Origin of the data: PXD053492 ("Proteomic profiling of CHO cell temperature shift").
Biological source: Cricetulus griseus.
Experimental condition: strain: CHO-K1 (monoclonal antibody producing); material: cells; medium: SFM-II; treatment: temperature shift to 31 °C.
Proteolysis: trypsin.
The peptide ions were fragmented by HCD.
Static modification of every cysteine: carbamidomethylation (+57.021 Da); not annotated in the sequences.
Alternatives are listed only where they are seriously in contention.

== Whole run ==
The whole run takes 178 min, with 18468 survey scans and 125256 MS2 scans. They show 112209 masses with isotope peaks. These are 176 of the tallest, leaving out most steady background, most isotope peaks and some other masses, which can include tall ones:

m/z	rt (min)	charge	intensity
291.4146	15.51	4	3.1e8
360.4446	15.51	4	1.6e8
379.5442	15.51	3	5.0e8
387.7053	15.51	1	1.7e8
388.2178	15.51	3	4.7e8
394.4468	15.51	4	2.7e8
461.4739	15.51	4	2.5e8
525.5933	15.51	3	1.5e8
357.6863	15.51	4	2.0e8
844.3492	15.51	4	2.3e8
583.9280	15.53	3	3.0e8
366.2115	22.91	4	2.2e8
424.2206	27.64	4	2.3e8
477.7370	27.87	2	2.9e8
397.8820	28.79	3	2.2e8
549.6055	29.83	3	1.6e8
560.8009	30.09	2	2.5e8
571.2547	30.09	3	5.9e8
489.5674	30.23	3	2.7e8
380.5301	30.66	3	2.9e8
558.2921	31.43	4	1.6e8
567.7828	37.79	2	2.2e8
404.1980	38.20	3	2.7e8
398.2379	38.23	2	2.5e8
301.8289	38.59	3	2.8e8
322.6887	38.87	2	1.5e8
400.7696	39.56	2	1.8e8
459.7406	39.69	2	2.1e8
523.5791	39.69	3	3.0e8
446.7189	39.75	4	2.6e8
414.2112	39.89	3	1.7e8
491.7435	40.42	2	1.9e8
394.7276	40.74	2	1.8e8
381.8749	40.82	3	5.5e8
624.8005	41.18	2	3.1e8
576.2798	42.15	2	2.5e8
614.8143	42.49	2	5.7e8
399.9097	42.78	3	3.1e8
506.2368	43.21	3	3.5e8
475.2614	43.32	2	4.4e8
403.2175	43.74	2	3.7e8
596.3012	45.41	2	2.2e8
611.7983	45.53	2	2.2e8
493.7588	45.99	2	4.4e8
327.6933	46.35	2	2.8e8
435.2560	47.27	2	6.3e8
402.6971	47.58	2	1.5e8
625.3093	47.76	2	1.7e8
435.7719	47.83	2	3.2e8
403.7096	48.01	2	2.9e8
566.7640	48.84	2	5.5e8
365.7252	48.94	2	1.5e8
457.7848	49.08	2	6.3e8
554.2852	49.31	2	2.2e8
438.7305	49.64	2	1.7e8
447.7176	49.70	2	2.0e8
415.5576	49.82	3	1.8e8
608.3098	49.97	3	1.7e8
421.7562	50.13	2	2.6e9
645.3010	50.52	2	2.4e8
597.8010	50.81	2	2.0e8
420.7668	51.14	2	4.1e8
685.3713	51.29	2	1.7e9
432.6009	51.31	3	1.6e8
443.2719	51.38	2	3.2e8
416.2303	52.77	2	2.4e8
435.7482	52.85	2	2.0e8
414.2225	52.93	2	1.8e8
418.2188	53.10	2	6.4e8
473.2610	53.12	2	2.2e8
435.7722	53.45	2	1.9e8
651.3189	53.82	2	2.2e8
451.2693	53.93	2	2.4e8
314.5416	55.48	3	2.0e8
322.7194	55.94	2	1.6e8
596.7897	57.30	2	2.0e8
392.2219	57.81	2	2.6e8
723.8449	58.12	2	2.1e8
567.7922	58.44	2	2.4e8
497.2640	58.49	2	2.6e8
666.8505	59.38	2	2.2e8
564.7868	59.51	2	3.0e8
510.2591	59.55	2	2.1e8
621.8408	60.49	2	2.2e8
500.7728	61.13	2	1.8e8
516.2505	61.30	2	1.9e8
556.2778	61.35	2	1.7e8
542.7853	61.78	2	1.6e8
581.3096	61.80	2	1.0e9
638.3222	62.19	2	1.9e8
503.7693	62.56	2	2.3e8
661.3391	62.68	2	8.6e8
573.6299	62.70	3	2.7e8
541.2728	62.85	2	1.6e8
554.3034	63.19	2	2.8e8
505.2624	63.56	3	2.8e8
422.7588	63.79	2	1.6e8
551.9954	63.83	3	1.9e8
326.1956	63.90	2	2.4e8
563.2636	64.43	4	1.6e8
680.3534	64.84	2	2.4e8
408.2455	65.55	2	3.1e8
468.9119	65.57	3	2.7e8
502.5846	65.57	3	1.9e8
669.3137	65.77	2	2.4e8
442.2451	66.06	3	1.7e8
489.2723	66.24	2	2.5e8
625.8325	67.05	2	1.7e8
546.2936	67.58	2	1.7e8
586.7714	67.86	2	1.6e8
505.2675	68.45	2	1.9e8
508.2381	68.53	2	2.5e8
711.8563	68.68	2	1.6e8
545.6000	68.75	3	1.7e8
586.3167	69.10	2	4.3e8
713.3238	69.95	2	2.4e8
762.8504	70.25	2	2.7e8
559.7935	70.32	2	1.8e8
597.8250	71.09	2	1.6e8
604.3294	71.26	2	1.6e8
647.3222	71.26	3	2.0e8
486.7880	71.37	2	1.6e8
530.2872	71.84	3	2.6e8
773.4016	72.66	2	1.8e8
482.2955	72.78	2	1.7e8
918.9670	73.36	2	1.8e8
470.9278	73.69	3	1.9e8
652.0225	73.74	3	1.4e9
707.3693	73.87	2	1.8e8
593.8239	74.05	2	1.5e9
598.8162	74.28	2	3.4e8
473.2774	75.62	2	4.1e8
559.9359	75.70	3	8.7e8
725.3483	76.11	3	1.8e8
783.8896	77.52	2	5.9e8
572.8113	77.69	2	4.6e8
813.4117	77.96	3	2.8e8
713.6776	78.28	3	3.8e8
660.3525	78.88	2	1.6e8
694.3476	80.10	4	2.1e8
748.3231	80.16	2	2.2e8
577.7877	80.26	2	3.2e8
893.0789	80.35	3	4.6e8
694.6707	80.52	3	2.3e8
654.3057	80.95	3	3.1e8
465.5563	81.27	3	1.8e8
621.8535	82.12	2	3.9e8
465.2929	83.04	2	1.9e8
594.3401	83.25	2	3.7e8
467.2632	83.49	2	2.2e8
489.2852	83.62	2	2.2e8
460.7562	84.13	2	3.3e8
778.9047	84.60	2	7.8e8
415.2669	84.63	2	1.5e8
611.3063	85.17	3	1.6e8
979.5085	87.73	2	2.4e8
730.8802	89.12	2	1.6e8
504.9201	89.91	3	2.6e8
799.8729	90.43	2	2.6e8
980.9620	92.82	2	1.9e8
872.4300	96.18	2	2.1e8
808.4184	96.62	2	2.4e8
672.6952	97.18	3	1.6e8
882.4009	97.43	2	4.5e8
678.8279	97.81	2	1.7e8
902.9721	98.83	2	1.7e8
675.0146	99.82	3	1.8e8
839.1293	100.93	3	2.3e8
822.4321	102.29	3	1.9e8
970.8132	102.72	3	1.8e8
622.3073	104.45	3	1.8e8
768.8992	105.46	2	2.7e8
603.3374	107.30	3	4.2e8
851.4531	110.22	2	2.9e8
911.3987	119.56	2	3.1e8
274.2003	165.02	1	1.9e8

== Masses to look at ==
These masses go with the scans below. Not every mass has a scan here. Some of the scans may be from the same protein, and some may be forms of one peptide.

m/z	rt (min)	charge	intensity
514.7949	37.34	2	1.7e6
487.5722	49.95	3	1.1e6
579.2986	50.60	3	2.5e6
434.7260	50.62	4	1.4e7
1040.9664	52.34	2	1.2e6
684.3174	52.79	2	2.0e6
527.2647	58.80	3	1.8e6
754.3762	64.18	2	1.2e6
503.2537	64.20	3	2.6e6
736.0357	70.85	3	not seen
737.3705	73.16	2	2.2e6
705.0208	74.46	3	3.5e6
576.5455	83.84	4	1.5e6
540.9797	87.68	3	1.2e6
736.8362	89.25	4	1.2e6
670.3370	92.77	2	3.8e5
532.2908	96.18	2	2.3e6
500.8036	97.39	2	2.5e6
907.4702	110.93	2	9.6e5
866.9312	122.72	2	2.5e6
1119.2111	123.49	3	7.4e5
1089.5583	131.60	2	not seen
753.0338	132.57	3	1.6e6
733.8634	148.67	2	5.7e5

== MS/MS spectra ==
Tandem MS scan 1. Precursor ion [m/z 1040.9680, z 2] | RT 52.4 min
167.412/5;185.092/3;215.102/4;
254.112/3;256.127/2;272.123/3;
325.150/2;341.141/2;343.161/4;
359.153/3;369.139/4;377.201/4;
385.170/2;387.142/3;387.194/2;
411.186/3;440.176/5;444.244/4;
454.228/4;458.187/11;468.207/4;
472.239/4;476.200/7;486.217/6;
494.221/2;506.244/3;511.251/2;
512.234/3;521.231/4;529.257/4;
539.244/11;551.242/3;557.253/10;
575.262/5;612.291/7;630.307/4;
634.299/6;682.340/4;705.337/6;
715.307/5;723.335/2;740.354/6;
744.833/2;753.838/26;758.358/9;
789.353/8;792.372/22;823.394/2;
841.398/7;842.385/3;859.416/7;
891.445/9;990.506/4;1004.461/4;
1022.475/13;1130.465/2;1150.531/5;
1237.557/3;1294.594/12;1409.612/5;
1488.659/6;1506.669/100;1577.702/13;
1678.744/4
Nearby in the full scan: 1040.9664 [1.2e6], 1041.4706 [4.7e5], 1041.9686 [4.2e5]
Match: VDSTTAPDGSCVVSAQETEK, probability 0.99
From: tRNA-specific adenosine deaminase 2 (Adat2, A0A8C2LQP1)
Annotation:
215.10 → b2
341.14 → APDG internal
359.15 → QET internal
377.20 → y3
385.17 → b4-H2O
486.22 → b5-H2O
506.24 → y4
557.25 → b6-H2O
575.26 → b6
634.30 → y5
705.34 → y6
744.83 → y14-H2O++
753.84 → y14++
789.35 → y15++
792.37 → y7
891.45 → y8
990.51 → y9
1150.53 → y10
1237.56 → y11
1294.59 → y12
1409.61 → y13
1488.66 → y14-H2O
1506.67 → y14
1577.70 → y15
1678.74 → y16

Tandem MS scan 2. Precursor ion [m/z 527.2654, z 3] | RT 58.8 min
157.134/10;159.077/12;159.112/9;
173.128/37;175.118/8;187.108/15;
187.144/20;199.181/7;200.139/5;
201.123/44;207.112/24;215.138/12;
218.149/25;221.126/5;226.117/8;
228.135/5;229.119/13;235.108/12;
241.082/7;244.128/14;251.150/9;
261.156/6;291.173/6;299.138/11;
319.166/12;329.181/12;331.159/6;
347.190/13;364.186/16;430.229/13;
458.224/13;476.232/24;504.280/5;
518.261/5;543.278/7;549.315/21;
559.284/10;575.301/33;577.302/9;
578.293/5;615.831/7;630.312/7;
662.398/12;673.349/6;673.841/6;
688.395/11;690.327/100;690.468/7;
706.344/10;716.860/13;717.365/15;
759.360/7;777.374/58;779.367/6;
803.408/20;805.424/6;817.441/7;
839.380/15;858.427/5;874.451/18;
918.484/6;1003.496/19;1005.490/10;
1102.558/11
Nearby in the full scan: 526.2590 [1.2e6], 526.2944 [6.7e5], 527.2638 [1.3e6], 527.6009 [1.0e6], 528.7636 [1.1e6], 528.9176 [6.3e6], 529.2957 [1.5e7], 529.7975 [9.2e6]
Match: FSDKVEAIDVEEAK, probability 0.99
From: DNA replication licensing factor MCM4 (Mcm4, G3I2I1)
Annotation:
200.14 → y2-H2O
201.12 → y2-NH3
207.11 → a2
218.15 → y2
229.12 → VE internal
235.11 → b2
244.13 → DK internal
329.18 → y3-H2O
331.16 → SDK internal
347.19 → y3
430.23 → SDKV internal
458.22 → y4-H2O
476.23 → y4
543.28 → y10-NH3++
559.28 → b5-H2O
575.30 → y5
577.30 → b5
615.83 → y11++
673.35 → y12++
690.33 → y6
706.34 → b6
716.86 → y13++
717.37 → y13++ isotope
759.36 → b7-H2O
777.37 → b7
803.41 → y7
874.45 → y8
1003.50 → y9
1005.49 → b9
1102.56 → y10

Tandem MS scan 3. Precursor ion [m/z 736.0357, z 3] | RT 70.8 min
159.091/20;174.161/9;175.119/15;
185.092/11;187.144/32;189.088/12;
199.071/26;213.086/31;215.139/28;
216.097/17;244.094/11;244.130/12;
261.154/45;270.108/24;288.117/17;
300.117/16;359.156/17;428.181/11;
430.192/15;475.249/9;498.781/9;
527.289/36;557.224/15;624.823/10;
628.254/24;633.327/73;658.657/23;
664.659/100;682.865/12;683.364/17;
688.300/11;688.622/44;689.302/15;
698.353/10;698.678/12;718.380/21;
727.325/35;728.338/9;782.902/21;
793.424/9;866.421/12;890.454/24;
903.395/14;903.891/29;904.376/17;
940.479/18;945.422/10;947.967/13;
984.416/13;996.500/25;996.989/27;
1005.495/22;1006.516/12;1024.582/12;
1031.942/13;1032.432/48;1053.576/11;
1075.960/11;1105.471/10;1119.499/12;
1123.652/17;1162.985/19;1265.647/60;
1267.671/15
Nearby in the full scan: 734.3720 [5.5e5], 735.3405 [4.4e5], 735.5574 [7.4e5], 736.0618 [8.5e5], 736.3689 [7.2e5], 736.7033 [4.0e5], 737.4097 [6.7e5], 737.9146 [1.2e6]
Match: ITPDSQEAVPDLPRPDVDNK, probability 0.99
From: Centromere/kinetochore protein zw10 homolog (Zw10, G3ILM5)
Annotation:
187.14 → a2
215.14 → b2
244.13 → y2-NH3
261.15 → y2
300.12 → PDS internal
359.16 → y3-NH3
428.18 → PDSQ internal
475.25 → y4
527.29 → y9++
557.22 → PDSQE internal
624.82 → y11-NH3++
628.25 → PDSQEA internal
633.33 → y11++
664.66 → y18+++
682.87 → y12++
683.36 → y12++ isotope
718.38 → y13++
782.90 → y14++
866.42 → b16++
890.45 → y16++
940.48 → y8
947.97 → y17++
996.50 → y18++
1053.58 → y9
1265.65 → y11

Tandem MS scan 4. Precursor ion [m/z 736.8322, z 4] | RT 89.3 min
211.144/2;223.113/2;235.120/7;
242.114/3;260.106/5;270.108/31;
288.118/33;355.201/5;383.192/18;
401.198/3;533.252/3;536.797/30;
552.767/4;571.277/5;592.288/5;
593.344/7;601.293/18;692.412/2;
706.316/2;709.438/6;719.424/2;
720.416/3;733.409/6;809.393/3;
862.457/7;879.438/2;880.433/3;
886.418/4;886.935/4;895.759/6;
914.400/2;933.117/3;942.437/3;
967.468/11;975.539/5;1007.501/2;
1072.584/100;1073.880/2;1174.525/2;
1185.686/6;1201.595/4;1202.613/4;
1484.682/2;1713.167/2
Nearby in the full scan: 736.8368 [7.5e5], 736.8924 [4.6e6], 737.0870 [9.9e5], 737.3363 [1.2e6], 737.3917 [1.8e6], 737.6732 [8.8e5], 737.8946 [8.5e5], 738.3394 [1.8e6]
Match: MQFNDTGHLEPGTSLDPHSFSLPTCR, probability 0.90
From: Centromere/kinetochore protein zw10 homolog (Zw10, G3ILM5)
Annotation:
260.11 → b2
401.20 → y10+++
533.25 → y4
552.77 → y9++
592.29 → y10-H2O++
601.29 → y10++
809.39 → y14++
880.43 → y7
886.42 → y16++
895.76 → y24+++
942.44 → y17-NH3++
967.47 → y8
1007.50 → y18++
1201.60 → y10
Further peaks fit a co-eluting peptide: DATLPLETEGSLVK, 2+, precursor 736.89. Ions: b3 288.12, y7 733.41, y8 862.46, y9 975.54, y10 1072.58

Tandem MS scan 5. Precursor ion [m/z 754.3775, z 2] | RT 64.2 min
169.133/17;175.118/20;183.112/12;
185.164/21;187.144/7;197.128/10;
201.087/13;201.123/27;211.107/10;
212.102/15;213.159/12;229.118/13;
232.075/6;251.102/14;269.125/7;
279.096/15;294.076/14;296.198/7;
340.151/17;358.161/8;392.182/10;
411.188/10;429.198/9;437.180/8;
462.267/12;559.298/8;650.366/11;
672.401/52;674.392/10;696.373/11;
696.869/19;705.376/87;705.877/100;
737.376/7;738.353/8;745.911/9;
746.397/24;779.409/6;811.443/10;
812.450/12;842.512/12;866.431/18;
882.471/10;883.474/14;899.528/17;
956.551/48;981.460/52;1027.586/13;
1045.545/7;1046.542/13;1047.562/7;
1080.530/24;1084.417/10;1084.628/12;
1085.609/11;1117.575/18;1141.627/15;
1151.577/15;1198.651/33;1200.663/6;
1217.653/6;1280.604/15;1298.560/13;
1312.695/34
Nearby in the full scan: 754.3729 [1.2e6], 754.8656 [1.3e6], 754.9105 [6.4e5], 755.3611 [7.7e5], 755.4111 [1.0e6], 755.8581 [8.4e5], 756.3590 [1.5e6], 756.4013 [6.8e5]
Match: DYIAYAHSTITPR, probability 0.90
From: DNA replication licensing factor MCM4 (Mcm4, G3I2I1)
Annotation:
175.12 → y1
251.10 → a2
279.10 → b2
392.18 → b3
674.39 → y6
696.87 → y12++
811.44 → y7
882.47 → y8
1045.55 → y9

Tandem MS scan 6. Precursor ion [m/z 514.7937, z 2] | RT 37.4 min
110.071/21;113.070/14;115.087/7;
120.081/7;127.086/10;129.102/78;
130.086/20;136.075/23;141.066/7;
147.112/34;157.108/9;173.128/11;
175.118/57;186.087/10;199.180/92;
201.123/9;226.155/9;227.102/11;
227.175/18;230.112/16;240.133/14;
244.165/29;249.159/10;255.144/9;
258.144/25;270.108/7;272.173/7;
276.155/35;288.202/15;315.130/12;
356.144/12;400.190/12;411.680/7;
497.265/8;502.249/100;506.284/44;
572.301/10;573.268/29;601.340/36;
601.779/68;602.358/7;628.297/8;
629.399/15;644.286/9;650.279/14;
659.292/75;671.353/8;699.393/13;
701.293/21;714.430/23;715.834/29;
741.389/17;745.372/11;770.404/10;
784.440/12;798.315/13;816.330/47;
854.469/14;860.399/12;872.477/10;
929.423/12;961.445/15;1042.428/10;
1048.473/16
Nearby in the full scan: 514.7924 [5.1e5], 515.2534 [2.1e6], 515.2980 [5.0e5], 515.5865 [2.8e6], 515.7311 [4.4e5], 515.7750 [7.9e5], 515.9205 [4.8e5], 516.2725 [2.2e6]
Match: RQDVELIR, probability 0.90
From: Aspartate--tRNA ligase, mitochondrial (Dars2, G3GZL2)
Annotation:
157.11 → y1-H2O
175.12 → y1
288.20 → y2
400.19 → b3
506.28 → precursor-NH3++
628.30 → b5
629.40 → y5
741.39 → b6
854.47 → b7
872.48 → y7
Further peaks fit a co-eluting peptide: LLDGPSTDKDPEEK, 3+, precursor 515.25. Ions: y1 147.11, b2 227.18, y2 276.16, y4 502.25, y6 745.37, y7 860.40, y8 961.45, y9 1048.47

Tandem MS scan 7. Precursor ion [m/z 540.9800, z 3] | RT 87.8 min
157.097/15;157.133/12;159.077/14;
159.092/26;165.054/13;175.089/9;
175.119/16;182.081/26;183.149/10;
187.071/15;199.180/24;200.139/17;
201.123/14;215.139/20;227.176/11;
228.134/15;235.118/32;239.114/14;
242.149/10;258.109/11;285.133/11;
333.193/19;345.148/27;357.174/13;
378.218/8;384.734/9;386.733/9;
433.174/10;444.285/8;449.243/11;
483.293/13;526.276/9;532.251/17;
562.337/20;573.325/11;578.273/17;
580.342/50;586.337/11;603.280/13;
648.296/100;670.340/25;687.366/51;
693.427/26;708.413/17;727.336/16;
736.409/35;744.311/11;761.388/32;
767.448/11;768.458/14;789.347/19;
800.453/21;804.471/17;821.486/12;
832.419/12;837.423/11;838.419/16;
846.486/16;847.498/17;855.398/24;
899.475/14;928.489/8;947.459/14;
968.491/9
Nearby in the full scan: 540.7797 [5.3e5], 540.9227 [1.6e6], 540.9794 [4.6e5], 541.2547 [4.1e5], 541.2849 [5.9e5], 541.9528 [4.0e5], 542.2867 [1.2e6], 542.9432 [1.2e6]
Match: KTTIENIQLPHTLL, probability 0.99
From: DNA replication licensing factor MCM4 (Mcm4, G3I2I1)
Annotation:
157.10 → b3-H2O++
227.18 → y2-H2O
242.15 → y4++
357.17 → IEN internal
444.29 → b4
483.29 → y4
562.34 → y5-H2O
573.33 → b5
580.34 → y5
670.34 → b6-NH3
687.37 → b6
693.43 → y6
736.41 → b13-H2O++
800.45 → b7
804.47 → y7-NH3
821.49 → y7

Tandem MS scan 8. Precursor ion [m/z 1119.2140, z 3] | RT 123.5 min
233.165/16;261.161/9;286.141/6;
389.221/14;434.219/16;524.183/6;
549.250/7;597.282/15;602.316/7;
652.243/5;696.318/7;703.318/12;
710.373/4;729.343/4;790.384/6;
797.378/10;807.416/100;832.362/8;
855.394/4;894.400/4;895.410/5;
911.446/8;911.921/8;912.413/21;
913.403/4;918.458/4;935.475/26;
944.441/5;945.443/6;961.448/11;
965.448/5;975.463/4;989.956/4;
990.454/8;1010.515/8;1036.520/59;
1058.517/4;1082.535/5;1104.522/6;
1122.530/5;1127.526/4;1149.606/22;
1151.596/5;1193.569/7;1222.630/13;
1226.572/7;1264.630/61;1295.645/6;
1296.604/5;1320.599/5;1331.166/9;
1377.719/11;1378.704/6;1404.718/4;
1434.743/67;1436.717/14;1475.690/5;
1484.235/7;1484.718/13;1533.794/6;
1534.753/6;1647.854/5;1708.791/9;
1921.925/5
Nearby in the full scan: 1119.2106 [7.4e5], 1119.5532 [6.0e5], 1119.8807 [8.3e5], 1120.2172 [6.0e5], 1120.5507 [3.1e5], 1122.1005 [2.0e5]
Match: FLQCFTDPLAKEEENVGIDITQPLYMQR, probability 0.99
From: DNA replication licensing factor MCM4 (Mcm4, G3I2I1)
Annotation:
233.17 → a2
261.16 → b2
286.14 → GID internal
389.22 → b3
434.22 → y3
524.18 → CFTD internal
549.25 → b4
597.28 → y4
696.32 → b5
710.37 → y5
790.38 → b13++
797.38 → b6
807.42 → y6
911.92 → b15++
918.46 → y7-NH3
935.48 → y7
961.45 → b16++
989.96 → b17++
990.45 → b17++ isotope
1036.52 → y8
1104.52 → b9-H2O
1122.53 → b9
1149.61 → y9
1193.57 → b10
1222.63 → y21++
1264.63 → y10
1377.72 → y11
1434.74 → y12
1475.69 → y25-NH3++
1484.24 → y25++
1533.79 → y13
1647.85 → y14
1708.79 → b14
1921.93 → b16

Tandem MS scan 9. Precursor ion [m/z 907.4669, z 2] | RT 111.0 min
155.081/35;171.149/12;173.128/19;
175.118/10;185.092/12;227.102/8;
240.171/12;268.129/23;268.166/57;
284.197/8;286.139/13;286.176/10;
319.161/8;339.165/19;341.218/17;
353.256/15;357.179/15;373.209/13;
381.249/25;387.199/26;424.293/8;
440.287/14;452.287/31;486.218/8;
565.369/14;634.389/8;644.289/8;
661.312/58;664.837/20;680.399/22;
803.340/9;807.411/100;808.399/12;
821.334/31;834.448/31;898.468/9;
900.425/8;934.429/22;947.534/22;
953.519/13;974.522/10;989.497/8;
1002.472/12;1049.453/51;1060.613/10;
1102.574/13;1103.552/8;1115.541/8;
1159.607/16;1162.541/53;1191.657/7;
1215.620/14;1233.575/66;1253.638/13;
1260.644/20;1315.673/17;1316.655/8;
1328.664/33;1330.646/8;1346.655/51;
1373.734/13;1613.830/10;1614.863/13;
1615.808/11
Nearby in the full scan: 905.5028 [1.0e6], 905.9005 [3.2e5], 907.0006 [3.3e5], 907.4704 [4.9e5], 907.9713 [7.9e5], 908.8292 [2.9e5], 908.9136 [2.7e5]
Match: SIPGILALDLCPSDTNK, probability 0.99
From: Pre-mRNA-processing factor 19 (Prpf19, A0A8C2LD13)
Annotation:
155.08 → PG internal
173.13 → a2
185.09 → PS internal
268.17 → IPG internal
284.20 → GIL internal
381.25 → IPGI internal
452.29 → PGILA internal
565.37 → PGILAL internal
634.39 → b7-H2O
644.29 → y6-NH3
661.31 → y6
803.34 → y7-H2O
807.41 → y15++
821.33 → y7
898.47 → precursor-H2O++
934.43 → y8
1049.45 → y9
1162.54 → y10
1233.58 → y11
1328.66 → y12-H2O
1346.66 → y12
1613.83 → y15

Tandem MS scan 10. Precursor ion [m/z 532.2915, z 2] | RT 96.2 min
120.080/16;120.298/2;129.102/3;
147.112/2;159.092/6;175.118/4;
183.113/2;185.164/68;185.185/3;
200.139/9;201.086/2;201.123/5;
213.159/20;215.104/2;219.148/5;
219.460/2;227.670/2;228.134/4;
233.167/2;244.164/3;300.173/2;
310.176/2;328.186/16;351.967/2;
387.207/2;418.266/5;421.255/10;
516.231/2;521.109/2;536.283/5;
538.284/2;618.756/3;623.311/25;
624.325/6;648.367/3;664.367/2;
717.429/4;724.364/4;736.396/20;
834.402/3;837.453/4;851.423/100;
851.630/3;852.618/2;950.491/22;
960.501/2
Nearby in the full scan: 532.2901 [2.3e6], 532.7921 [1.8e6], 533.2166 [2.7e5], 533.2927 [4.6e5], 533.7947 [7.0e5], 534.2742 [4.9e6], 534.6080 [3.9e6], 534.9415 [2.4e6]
Match: IVDISDVFR, probability 0.99
From: Aspartate--tRNA ligase, mitochondrial (Dars2, G3GZL2)
Annotation:
120.08 → imm(F)
175.12 → y1
183.11 → IS-H2O internal
185.16 → a2
201.12 → IS internal
213.16 → b2
310.18 → b3-H2O
328.19 → b3
421.26 → y3
536.28 → y4
623.31 → y5
736.40 → y6
834.40 → y7-NH3
851.42 → y7
950.49 → y8

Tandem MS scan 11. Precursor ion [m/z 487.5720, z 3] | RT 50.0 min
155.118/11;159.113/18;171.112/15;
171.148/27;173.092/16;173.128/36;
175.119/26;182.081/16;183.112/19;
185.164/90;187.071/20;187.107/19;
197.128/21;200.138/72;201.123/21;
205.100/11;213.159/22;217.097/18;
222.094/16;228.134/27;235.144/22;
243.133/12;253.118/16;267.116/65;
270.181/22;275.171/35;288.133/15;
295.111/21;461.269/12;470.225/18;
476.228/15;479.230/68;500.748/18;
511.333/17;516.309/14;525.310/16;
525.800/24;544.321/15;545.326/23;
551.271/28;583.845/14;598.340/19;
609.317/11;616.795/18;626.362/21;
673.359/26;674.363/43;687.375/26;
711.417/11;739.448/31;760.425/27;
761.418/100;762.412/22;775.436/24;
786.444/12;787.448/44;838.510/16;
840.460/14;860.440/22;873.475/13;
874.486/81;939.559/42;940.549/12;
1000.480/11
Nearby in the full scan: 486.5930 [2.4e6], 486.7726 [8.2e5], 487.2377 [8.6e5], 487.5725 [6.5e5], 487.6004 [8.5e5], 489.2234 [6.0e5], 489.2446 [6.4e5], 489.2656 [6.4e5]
Match: NLMTCEIHNTVK as its M+1 isotope, probability 0.90
From: Centromere/kinetochore protein zw10 homolog (Zw10, G3ILM5)
Annotation:
200.14 → a2
228.13 → b2
461.27 → y4
500.75 → y8++
551.27 → y9++
598.34 → y5
616.80 → y10++
711.42 → y6
840.46 → y7
1000.48 → y8

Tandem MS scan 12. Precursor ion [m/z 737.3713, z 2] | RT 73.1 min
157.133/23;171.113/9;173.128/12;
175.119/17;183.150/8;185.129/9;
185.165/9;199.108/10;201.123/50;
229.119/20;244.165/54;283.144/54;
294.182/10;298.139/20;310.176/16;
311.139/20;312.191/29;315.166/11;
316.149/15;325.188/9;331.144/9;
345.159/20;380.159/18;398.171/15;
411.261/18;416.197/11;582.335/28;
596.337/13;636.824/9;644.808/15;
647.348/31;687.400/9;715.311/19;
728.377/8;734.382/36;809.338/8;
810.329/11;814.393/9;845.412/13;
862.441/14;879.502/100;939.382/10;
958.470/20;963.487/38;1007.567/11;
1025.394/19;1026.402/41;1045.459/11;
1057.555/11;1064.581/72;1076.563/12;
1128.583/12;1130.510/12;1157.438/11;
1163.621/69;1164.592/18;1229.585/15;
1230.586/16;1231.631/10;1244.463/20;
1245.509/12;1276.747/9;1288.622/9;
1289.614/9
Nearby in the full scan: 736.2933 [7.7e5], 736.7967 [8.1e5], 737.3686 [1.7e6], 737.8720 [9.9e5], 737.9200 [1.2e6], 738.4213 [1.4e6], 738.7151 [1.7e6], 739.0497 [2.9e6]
Match: FYSLTQSPQQFK, probability 0.99
From: Aspartate--tRNA ligase, mitochondrial (Dars2, G3GZL2)
Annotation:
283.14 → a2
294.18 → y2
311.14 → b2
380.16 → b3-H2O
398.17 → b3
647.35 → y5
728.38 → precursor-H2O++
734.38 → y6
845.41 → y7-NH3
862.44 → y7
963.49 → y8
1076.56 → y9
1163.62 → y10
Further peaks fit a co-eluting peptide: TPIVGQPSIPGGPVR, 2+, precursor 737.92. Ions: y1 175.12, b2 199.11, b3 312.19, b4 411.26, y6 582.34, b6 596.34, y9 879.50, y10 1007.57, y11 1064.58

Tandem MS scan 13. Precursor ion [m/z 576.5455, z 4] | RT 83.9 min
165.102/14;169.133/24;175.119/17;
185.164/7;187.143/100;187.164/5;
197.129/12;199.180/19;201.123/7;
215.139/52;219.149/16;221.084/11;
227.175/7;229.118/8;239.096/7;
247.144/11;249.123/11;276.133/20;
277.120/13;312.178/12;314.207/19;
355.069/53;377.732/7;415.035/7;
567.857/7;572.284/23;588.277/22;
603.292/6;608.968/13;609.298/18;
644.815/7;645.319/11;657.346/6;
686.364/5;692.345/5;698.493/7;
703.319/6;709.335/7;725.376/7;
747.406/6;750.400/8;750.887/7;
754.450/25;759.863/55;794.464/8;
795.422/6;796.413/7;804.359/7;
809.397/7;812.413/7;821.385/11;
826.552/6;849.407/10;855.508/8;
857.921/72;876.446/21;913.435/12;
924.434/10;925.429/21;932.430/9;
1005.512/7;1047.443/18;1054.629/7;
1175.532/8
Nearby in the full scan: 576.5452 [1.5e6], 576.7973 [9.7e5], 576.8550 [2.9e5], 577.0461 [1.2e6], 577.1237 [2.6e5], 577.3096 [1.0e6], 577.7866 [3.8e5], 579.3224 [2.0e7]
Match: TLVFQPVTELKDQTDFEHR, probability 0.99
From: ATP-dependent 6-phosphofructokinase (Pfkm, A0A061IK94)
Annotation:
175.12 → y1
187.14 → a2
197.13 → b2-H2O
201.12 → VT internal
215.14 → b2
219.15 → VF-CO internal
247.14 → VF internal
249.12 → FE-CO internal
276.13 → FQ internal
277.12 → FE internal
312.18 → y2
314.21 → b3
572.28 → y14+++
588.28 → y4
644.82 → y10++
703.32 → y5
709.34 → y11++
750.40 → b13++
759.86 → y12++
804.36 → y6
809.40 → y13++
849.41 → y14-NH3++
857.92 → y14++
913.44 → y15-NH3++
932.43 → y7
1047.44 → y8
1175.53 → y9

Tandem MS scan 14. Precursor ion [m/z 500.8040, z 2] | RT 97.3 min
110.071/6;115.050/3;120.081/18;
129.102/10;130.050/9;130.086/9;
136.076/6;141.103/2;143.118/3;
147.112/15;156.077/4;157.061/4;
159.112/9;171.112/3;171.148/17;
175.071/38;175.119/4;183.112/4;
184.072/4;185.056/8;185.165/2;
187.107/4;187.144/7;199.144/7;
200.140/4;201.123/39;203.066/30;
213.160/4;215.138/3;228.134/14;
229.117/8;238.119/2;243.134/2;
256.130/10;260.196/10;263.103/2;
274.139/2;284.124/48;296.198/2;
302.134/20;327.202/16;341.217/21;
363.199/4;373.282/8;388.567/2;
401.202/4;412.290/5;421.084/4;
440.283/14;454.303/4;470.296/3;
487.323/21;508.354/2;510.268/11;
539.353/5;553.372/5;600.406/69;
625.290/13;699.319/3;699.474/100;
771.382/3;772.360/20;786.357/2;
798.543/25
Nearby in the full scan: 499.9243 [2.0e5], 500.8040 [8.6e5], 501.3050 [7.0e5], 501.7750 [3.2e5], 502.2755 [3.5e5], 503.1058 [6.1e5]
Match: DSVVLNLLK, probability 0.99
From: Centromere/kinetochore protein zw10 homolog (Zw10, G3ILM5)
Annotation:
129.10 → y1-H2O
130.09 → y1-NH3
147.11 → y1
159.11 → SV-CO internal
171.15 → VV-CO internal
175.07 → a2
185.06 → b2-H2O
185.17 → VL-CO internal
187.11 → SV internal
199.14 → VV internal
200.14 → LN-CO internal
203.07 → b2
213.16 → VL internal
228.13 → LN internal
260.20 → y2
274.14 → a3
284.12 → b3-H2O
302.13 → b3
327.20 → VLN internal
341.22 → LNL internal
373.28 → y3
401.20 → b4
440.28 → VLNL internal
454.30 → LNLL internal
470.30 → y4-NH3
487.32 → y4
600.41 → y5
699.47 → y6
798.54 → y7
Further peaks fit a co-eluting peptide: DLFDFSTR, 2+, precursor 500.74. Ions: y1 175.12, b2 229.12, y3 363.20, y4 510.27, y5 625.29, y6 772.36

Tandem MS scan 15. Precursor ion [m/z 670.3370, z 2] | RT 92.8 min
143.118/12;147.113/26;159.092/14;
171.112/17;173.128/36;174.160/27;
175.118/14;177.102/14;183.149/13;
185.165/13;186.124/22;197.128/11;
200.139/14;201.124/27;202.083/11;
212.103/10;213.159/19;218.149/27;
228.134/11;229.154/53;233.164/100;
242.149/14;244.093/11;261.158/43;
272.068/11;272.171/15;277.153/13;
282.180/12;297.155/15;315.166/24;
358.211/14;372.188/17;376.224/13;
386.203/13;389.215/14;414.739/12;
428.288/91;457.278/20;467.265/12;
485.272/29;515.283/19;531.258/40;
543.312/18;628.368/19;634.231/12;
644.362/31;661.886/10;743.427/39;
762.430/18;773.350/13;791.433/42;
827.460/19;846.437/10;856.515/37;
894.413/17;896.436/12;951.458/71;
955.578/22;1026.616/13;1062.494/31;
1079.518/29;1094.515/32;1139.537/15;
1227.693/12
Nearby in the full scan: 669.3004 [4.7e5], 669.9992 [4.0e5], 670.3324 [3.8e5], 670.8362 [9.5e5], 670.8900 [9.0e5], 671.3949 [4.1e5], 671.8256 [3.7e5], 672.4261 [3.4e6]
Match: FLQCFTDPLAK, probability 0.99
From: DNA replication licensing factor MCM4 (Mcm4, G3I2I1)
Annotation:
147.11 → y1
200.14 → y2-H2O
201.12 → y2-NH3
218.15 → y2
233.16 → a2
242.15 → LQ internal
261.16 → b2
282.18 → PLA internal
372.19 → b3-NH3
389.22 → b3
428.29 → y4
531.26 → y9-H2O++
543.31 → y5
644.36 → y6
791.43 → y7
951.46 → y8
1062.49 → y9-NH3
1079.52 → y9
Further peaks fit a co-eluting peptide: LGGSAVISLEGKPL, 2+, precursor 670.89. Ions: b2 171.11, b3 228.13, y2 229.15, b4 315.17, b5 386.20, b6 485.27, y7 743.43, y8 856.52, y9 955.58, y10 1026.62, y13 1227.69

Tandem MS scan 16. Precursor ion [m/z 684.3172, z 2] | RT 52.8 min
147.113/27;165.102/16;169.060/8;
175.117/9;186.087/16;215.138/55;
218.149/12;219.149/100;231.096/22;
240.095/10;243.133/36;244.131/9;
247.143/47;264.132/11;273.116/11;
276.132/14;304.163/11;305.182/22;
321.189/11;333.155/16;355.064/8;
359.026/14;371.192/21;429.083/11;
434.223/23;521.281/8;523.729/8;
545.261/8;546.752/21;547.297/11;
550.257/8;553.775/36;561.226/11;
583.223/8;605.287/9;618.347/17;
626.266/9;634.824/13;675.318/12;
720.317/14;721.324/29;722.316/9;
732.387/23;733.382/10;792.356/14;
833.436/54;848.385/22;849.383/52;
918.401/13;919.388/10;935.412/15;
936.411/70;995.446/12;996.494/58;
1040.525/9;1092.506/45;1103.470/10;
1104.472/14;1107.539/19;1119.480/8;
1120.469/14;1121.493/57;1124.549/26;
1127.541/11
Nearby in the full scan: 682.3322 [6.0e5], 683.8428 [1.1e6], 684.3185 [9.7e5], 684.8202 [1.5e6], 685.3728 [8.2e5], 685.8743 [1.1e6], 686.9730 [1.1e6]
Match: FQPFQDGSSAQR, probability 0.90
From: MMS19 nucleotide excision repair protein (Mms19, A0A8C2MUL4)
Annotation:
175.12 → y1
276.13 → b2
546.75 → y10++
720.32 → y7
848.39 → y8
995.45 → y9
1092.51 → y10
Further peaks fit a co-eluting peptide: LEQYTNAIEGTK, 2+, precursor 683.84. Ions: y1 147.11, b2 243.13, y3 305.18, b3 371.19, y4 434.22, y7 732.39, y8 833.44, y9 996.49, y10 1124.55

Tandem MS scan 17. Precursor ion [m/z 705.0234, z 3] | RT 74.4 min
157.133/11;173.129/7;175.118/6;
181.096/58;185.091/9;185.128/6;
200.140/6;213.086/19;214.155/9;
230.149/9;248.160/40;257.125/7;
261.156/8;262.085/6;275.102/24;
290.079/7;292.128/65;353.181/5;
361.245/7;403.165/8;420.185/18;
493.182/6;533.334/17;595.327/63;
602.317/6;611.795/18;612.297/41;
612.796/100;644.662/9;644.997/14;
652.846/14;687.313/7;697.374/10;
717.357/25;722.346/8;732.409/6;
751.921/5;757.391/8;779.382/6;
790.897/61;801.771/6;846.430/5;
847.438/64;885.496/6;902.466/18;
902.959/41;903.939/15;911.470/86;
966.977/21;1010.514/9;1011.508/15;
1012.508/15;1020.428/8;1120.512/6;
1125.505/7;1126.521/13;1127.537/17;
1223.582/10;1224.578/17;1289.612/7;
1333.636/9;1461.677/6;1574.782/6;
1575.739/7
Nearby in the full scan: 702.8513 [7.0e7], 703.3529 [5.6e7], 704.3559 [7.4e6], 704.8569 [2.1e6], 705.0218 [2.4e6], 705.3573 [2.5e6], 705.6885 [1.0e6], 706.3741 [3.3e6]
Match: YQQLFEDIRGQSDTAITK, probability 0.99
From: DNA replication licensing factor MCM4 (Mcm4, G3I2I1)
Annotation:
157.13 → AI-CO internal
185.13 → AI internal
230.15 → y2-H2O
248.16 → y2
257.13 → QQ internal
261.16 → LF internal
275.10 → b2-NH3
292.13 → b2
361.25 → y3
403.17 → b3-NH3
420.19 → b3
533.33 → y5
595.33 → y11++
652.85 → y12++
717.36 → y13++
790.90 → y14++
846.43 → y8-NH3
847.44 → y15++
902.47 → y9-H2O
902.96 → y16-NH3++
911.47 → y16++
966.98 → y17-NH3++

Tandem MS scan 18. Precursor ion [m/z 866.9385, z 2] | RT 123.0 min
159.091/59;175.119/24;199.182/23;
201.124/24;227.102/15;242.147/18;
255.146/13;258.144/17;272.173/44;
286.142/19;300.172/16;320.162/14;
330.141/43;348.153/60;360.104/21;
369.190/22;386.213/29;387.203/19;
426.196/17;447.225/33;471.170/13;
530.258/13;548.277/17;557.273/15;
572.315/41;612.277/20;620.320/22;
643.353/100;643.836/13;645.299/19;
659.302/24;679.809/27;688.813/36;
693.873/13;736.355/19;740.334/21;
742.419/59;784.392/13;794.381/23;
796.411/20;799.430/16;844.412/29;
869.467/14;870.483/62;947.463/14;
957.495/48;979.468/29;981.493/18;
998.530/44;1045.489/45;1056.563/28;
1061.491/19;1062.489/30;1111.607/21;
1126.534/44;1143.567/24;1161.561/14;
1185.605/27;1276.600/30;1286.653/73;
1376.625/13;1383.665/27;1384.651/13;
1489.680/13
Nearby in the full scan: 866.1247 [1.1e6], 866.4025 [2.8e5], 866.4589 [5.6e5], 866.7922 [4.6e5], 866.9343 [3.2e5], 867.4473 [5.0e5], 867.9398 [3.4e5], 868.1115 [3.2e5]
Match: (ac)-ASFVTEVLSHSGSLEK, probability 0.90
From: Centromere/kinetochore protein zw10 homolog (Zw10, G3ILM5)
Annotation:
258.14 → y2-H2O
320.16 → a3
330.14 → b3-H2O
348.15 → b3
447.23 → b4
530.26 → b5-H2O
620.32 → y6
643.84 → y12++
659.30 → b6-H2O
844.41 → y8
957.50 → y9
1056.56 → y10
1185.61 → y11
1286.65 → y12

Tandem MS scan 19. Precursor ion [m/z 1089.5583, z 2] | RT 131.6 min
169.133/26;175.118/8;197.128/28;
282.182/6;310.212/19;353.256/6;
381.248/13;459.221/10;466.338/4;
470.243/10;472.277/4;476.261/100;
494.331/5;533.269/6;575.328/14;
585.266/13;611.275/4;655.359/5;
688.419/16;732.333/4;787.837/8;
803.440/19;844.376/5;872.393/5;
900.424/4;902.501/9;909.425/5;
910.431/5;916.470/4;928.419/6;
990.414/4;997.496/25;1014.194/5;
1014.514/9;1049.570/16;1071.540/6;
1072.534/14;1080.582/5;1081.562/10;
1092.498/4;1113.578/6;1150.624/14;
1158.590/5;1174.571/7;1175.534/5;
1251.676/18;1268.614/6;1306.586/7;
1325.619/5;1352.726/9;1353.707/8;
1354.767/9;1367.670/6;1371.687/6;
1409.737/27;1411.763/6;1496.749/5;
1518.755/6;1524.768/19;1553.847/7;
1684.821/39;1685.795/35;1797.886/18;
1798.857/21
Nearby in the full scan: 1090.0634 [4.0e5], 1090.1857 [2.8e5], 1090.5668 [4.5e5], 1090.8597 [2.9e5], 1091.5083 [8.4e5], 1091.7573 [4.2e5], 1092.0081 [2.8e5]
Match: LAPVLCDGTTTFVDLVPGFR, probability 0.99
From: Centromere/kinetochore protein zw10 homolog (Zw10, G3ILM5)
Annotation:
169.13 → PV-CO internal
175.12 → y1
197.13 → PV internal
282.18 → b3
310.21 → PVL internal
353.26 → a4
381.25 → b4
466.34 → a5
470.24 → PVLC internal
476.26 → y4
494.33 → b5
575.33 → y5
585.27 → PVLCD internal
688.42 → y6
803.44 → y7
902.50 → y8
997.50 → y18++
1049.57 → y9
1080.58 → precursor-H2O++
1150.62 → y10
1251.68 → y11
1352.73 → y12
1409.74 → y13
1524.77 → y14
1684.82 → y15
1797.89 → y16

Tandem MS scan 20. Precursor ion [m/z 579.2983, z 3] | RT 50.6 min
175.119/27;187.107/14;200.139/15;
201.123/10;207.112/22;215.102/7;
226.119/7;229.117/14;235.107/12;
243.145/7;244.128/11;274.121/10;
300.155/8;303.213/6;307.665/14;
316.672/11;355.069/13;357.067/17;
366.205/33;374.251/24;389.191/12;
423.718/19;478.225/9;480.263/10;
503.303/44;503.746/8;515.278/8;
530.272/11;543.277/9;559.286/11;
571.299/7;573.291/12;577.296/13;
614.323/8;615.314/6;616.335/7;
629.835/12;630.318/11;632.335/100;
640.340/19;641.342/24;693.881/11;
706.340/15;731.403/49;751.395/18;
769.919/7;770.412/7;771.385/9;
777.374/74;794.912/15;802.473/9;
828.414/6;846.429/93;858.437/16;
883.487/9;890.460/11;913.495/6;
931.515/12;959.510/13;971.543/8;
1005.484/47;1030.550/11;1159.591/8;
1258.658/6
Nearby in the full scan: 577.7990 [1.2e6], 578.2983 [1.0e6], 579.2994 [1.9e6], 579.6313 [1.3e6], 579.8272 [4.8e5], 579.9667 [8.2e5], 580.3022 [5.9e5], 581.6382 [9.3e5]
Against scan 2, this peptide measures about 156.10 Da heavier. Shared peaks include scan 2's b2, b5, b6, b7 and b9. Moved by the same mass: scan 2's y2 to 374.25 (y3 here), y4 to 632.34 (y5 here), y5 to 731.40 (y6 here), y6 to 846.43 (y7 here), y7 to 959.51 (y8 here).
Match: FSDKVEAIDVEEAKR, probability 0.99
From: DNA replication licensing factor MCM4 (Mcm4, G3I2I1)
Annotation:
175.12 → y1
187.11 → DV-CO internal
200.14 → AK internal
201.12 → VE-CO internal
207.11 → a2
215.10 → DV internal
229.12 → VE internal
235.11 → b2
243.15 → y4-H2O++
244.13 → DK internal
300.16 → VEA internal
303.21 → y2
307.67 → y5-H2O++
316.67 → y5++
366.21 → y6++
374.25 → y3
389.19 → b7++
423.72 → y7++
478.23 → b4
480.26 → y8++
530.27 → y14+++
559.29 → b5-H2O
571.30 → y10-H2O++
573.29 → precursor-H2O+++
577.30 → b5
614.32 → y5-H2O
615.31 → y5-NH3
629.84 → y11++
632.34 → y5
693.88 → y12++
706.34 → b6
731.40 → y6
751.40 → y13++
777.37 → b7
794.91 → y14++
828.41 → y7-H2O
846.43 → y7
890.46 → b8
959.51 → y8
1005.48 → b9
1030.55 → y9
1159.59 → y10
1258.66 → y11

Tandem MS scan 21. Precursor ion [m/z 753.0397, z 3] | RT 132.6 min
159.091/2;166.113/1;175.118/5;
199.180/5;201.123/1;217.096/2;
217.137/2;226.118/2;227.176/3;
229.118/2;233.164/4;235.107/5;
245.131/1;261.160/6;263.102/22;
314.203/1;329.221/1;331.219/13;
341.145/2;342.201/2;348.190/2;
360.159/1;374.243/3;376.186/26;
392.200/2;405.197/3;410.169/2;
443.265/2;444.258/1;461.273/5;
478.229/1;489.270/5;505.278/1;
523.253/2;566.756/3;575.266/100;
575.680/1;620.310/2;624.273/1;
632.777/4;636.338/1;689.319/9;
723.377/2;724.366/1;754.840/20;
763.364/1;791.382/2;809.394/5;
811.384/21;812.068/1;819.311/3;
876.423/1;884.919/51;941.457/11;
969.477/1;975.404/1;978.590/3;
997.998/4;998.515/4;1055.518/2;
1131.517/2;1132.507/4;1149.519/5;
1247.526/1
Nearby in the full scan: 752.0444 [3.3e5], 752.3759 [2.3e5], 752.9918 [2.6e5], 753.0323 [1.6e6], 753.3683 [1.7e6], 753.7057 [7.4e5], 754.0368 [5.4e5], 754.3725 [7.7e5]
Match: FDLIFLMLDPQDEAYDRR, probability 0.90
From: DNA replication licensing factor MCM4 (Mcm4, G3I2I1)
Annotation:
166.11 → y2++
175.12 → y1
199.18 → LI-CO internal
201.12 → DL-CO internal
217.14 → LM-CO internal
226.12 → PQ internal
227.18 → LI internal
229.12 → DL internal
233.16 → IF-CO internal
235.11 → a2
245.13 → LM internal
261.16 → IF internal
263.10 → b2
331.22 → y2
341.15 → DPQ internal
342.20 → DLI internal
348.19 → a3
360.16 → MLD internal
374.24 → LIF internal
376.19 → b3
392.20 → FLM internal
405.20 → y6++
461.27 → a4
489.27 → b4
566.76 → y9-NH3++
575.27 → y9++
624.27 → y10-NH3++
632.78 → y10++
636.34 → b5
689.32 → y11++
754.84 → y12++
791.38 → y6-H2O
809.39 → y6
811.38 → y13++
884.92 → y14++
941.46 → y15++
998.00 → y16++
1055.52 → y17++
1131.52 → y9-H2O
1132.51 → y9-NH3
1149.52 → y9
1247.53 → y10-NH3

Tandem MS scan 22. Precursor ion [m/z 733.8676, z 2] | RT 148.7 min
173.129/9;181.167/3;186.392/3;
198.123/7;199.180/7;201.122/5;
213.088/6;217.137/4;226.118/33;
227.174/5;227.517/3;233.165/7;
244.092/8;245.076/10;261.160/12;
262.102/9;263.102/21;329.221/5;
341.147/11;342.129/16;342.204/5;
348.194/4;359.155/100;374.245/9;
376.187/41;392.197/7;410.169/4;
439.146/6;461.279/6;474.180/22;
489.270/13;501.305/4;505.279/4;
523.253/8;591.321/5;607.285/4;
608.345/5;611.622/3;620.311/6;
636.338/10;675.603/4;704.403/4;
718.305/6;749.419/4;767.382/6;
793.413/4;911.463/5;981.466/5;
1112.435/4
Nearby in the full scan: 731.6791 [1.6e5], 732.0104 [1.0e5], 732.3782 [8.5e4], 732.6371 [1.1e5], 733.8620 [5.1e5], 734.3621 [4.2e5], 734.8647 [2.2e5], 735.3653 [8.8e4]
Against scan 21, this peptide measures about 790.38 Da lighter. Recurring here: scan 21's b2, b3, b4 and b5.
Match: FDLIFLMLDPQD, probability 0.99
From: DNA replication licensing factor MCM4 (Mcm4, G3I2I1)
Annotation:
198.12 → PQ-CO internal
199.18 → LI-CO internal
213.09 → DP internal
226.12 → PQ internal
227.17 → LI internal
233.17 → IF-CO internal
244.09 → y2-H2O
245.08 → y2-NH3
261.16 → IF internal
262.10 → y2
263.10 → b2
341.15 → y3-H2O
342.13 → y3-NH3
342.20 → DLI internal
348.19 → a3
359.16 → y3
374.25 → LIF internal
376.19 → b3
392.20 → FLM internal
474.18 → y4
489.27 → b4
505.28 → IFLM internal
608.35 → a5
636.34 → b5
718.31 → y6
749.42 → b6

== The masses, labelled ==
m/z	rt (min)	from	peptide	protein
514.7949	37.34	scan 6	RQDVELIR	Dars2
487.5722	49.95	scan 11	NLMTCEIHNTVK as its M+1 isotope	Zw10
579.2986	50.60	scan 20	FSDKVEAIDVEEAKR	Mcm4
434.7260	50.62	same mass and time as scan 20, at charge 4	FSDKVEAIDVEEAKR	Mcm4
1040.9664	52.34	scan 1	VDSTTAPDGSCVVSAQETEK	Adat2
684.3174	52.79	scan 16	FQPFQDGSSAQR	Mms19
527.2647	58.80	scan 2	FSDKVEAIDVEEAK	Mcm4
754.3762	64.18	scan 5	DYIAYAHSTITPR	Mcm4
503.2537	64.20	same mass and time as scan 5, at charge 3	DYIAYAHSTITPR	Mcm4
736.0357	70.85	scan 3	ITPDSQEAVPDLPRPDVDNK	Zw10
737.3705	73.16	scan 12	FYSLTQSPQQFK	Dars2
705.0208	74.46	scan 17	YQQLFEDIRGQSDTAITK	Mcm4
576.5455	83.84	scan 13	TLVFQPVTELKDQTDFEHR	Pfkm
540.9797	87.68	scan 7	KTTIENIQLPHTLL	Mcm4
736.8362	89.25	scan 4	MQFNDTGHLEPGTSLDPHSFSLPTCR	Zw10
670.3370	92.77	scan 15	FLQCFTDPLAK	Mcm4
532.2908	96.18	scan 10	IVDISDVFR	Dars2
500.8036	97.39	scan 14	DSVVLNLLK	Zw10
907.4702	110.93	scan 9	SIPGILALDLCPSDTNK	Prpf19
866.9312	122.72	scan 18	(ac)-ASFVTEVLSHSGSLEK	Zw10
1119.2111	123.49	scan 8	FLQCFTDPLAKEEENVGIDITQPLYMQR	Mcm4
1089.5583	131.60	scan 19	LAPVLCDGTTTFVDLVPGFR	Zw10
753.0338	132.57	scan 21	FDLIFLMLDPQDEAYDRR	Mcm4
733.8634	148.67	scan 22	FDLIFLMLDPQD	Mcm4

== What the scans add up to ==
- Scans 2, 5, 7, 8, 15, 17, 20, 21 and 22: 9 peptides of DNA replication licensing factor MCM4 (Mcm4, G3I2I1). These scans cover residues 168-195, 627-640, 643-660, 688-700, 748-762 and 819-836 of its 862 residues.
- Scans 3, 4, 11, 14, 18 and 19: 6 peptides of Centromere/kinetochore protein zw10 homolog (Zw10, G3ILM5). These scans cover residues 2-17, 102-110, 413-444, 453-478 and 563-582 of its 779 residues.
- Scans 6, 10 and 12: 3 peptides of Aspartate--tRNA ligase, mitochondrial (Dars2, G3GZL2). These scans cover residues 233-244, 338-346 and 378-385 of its 651 residues.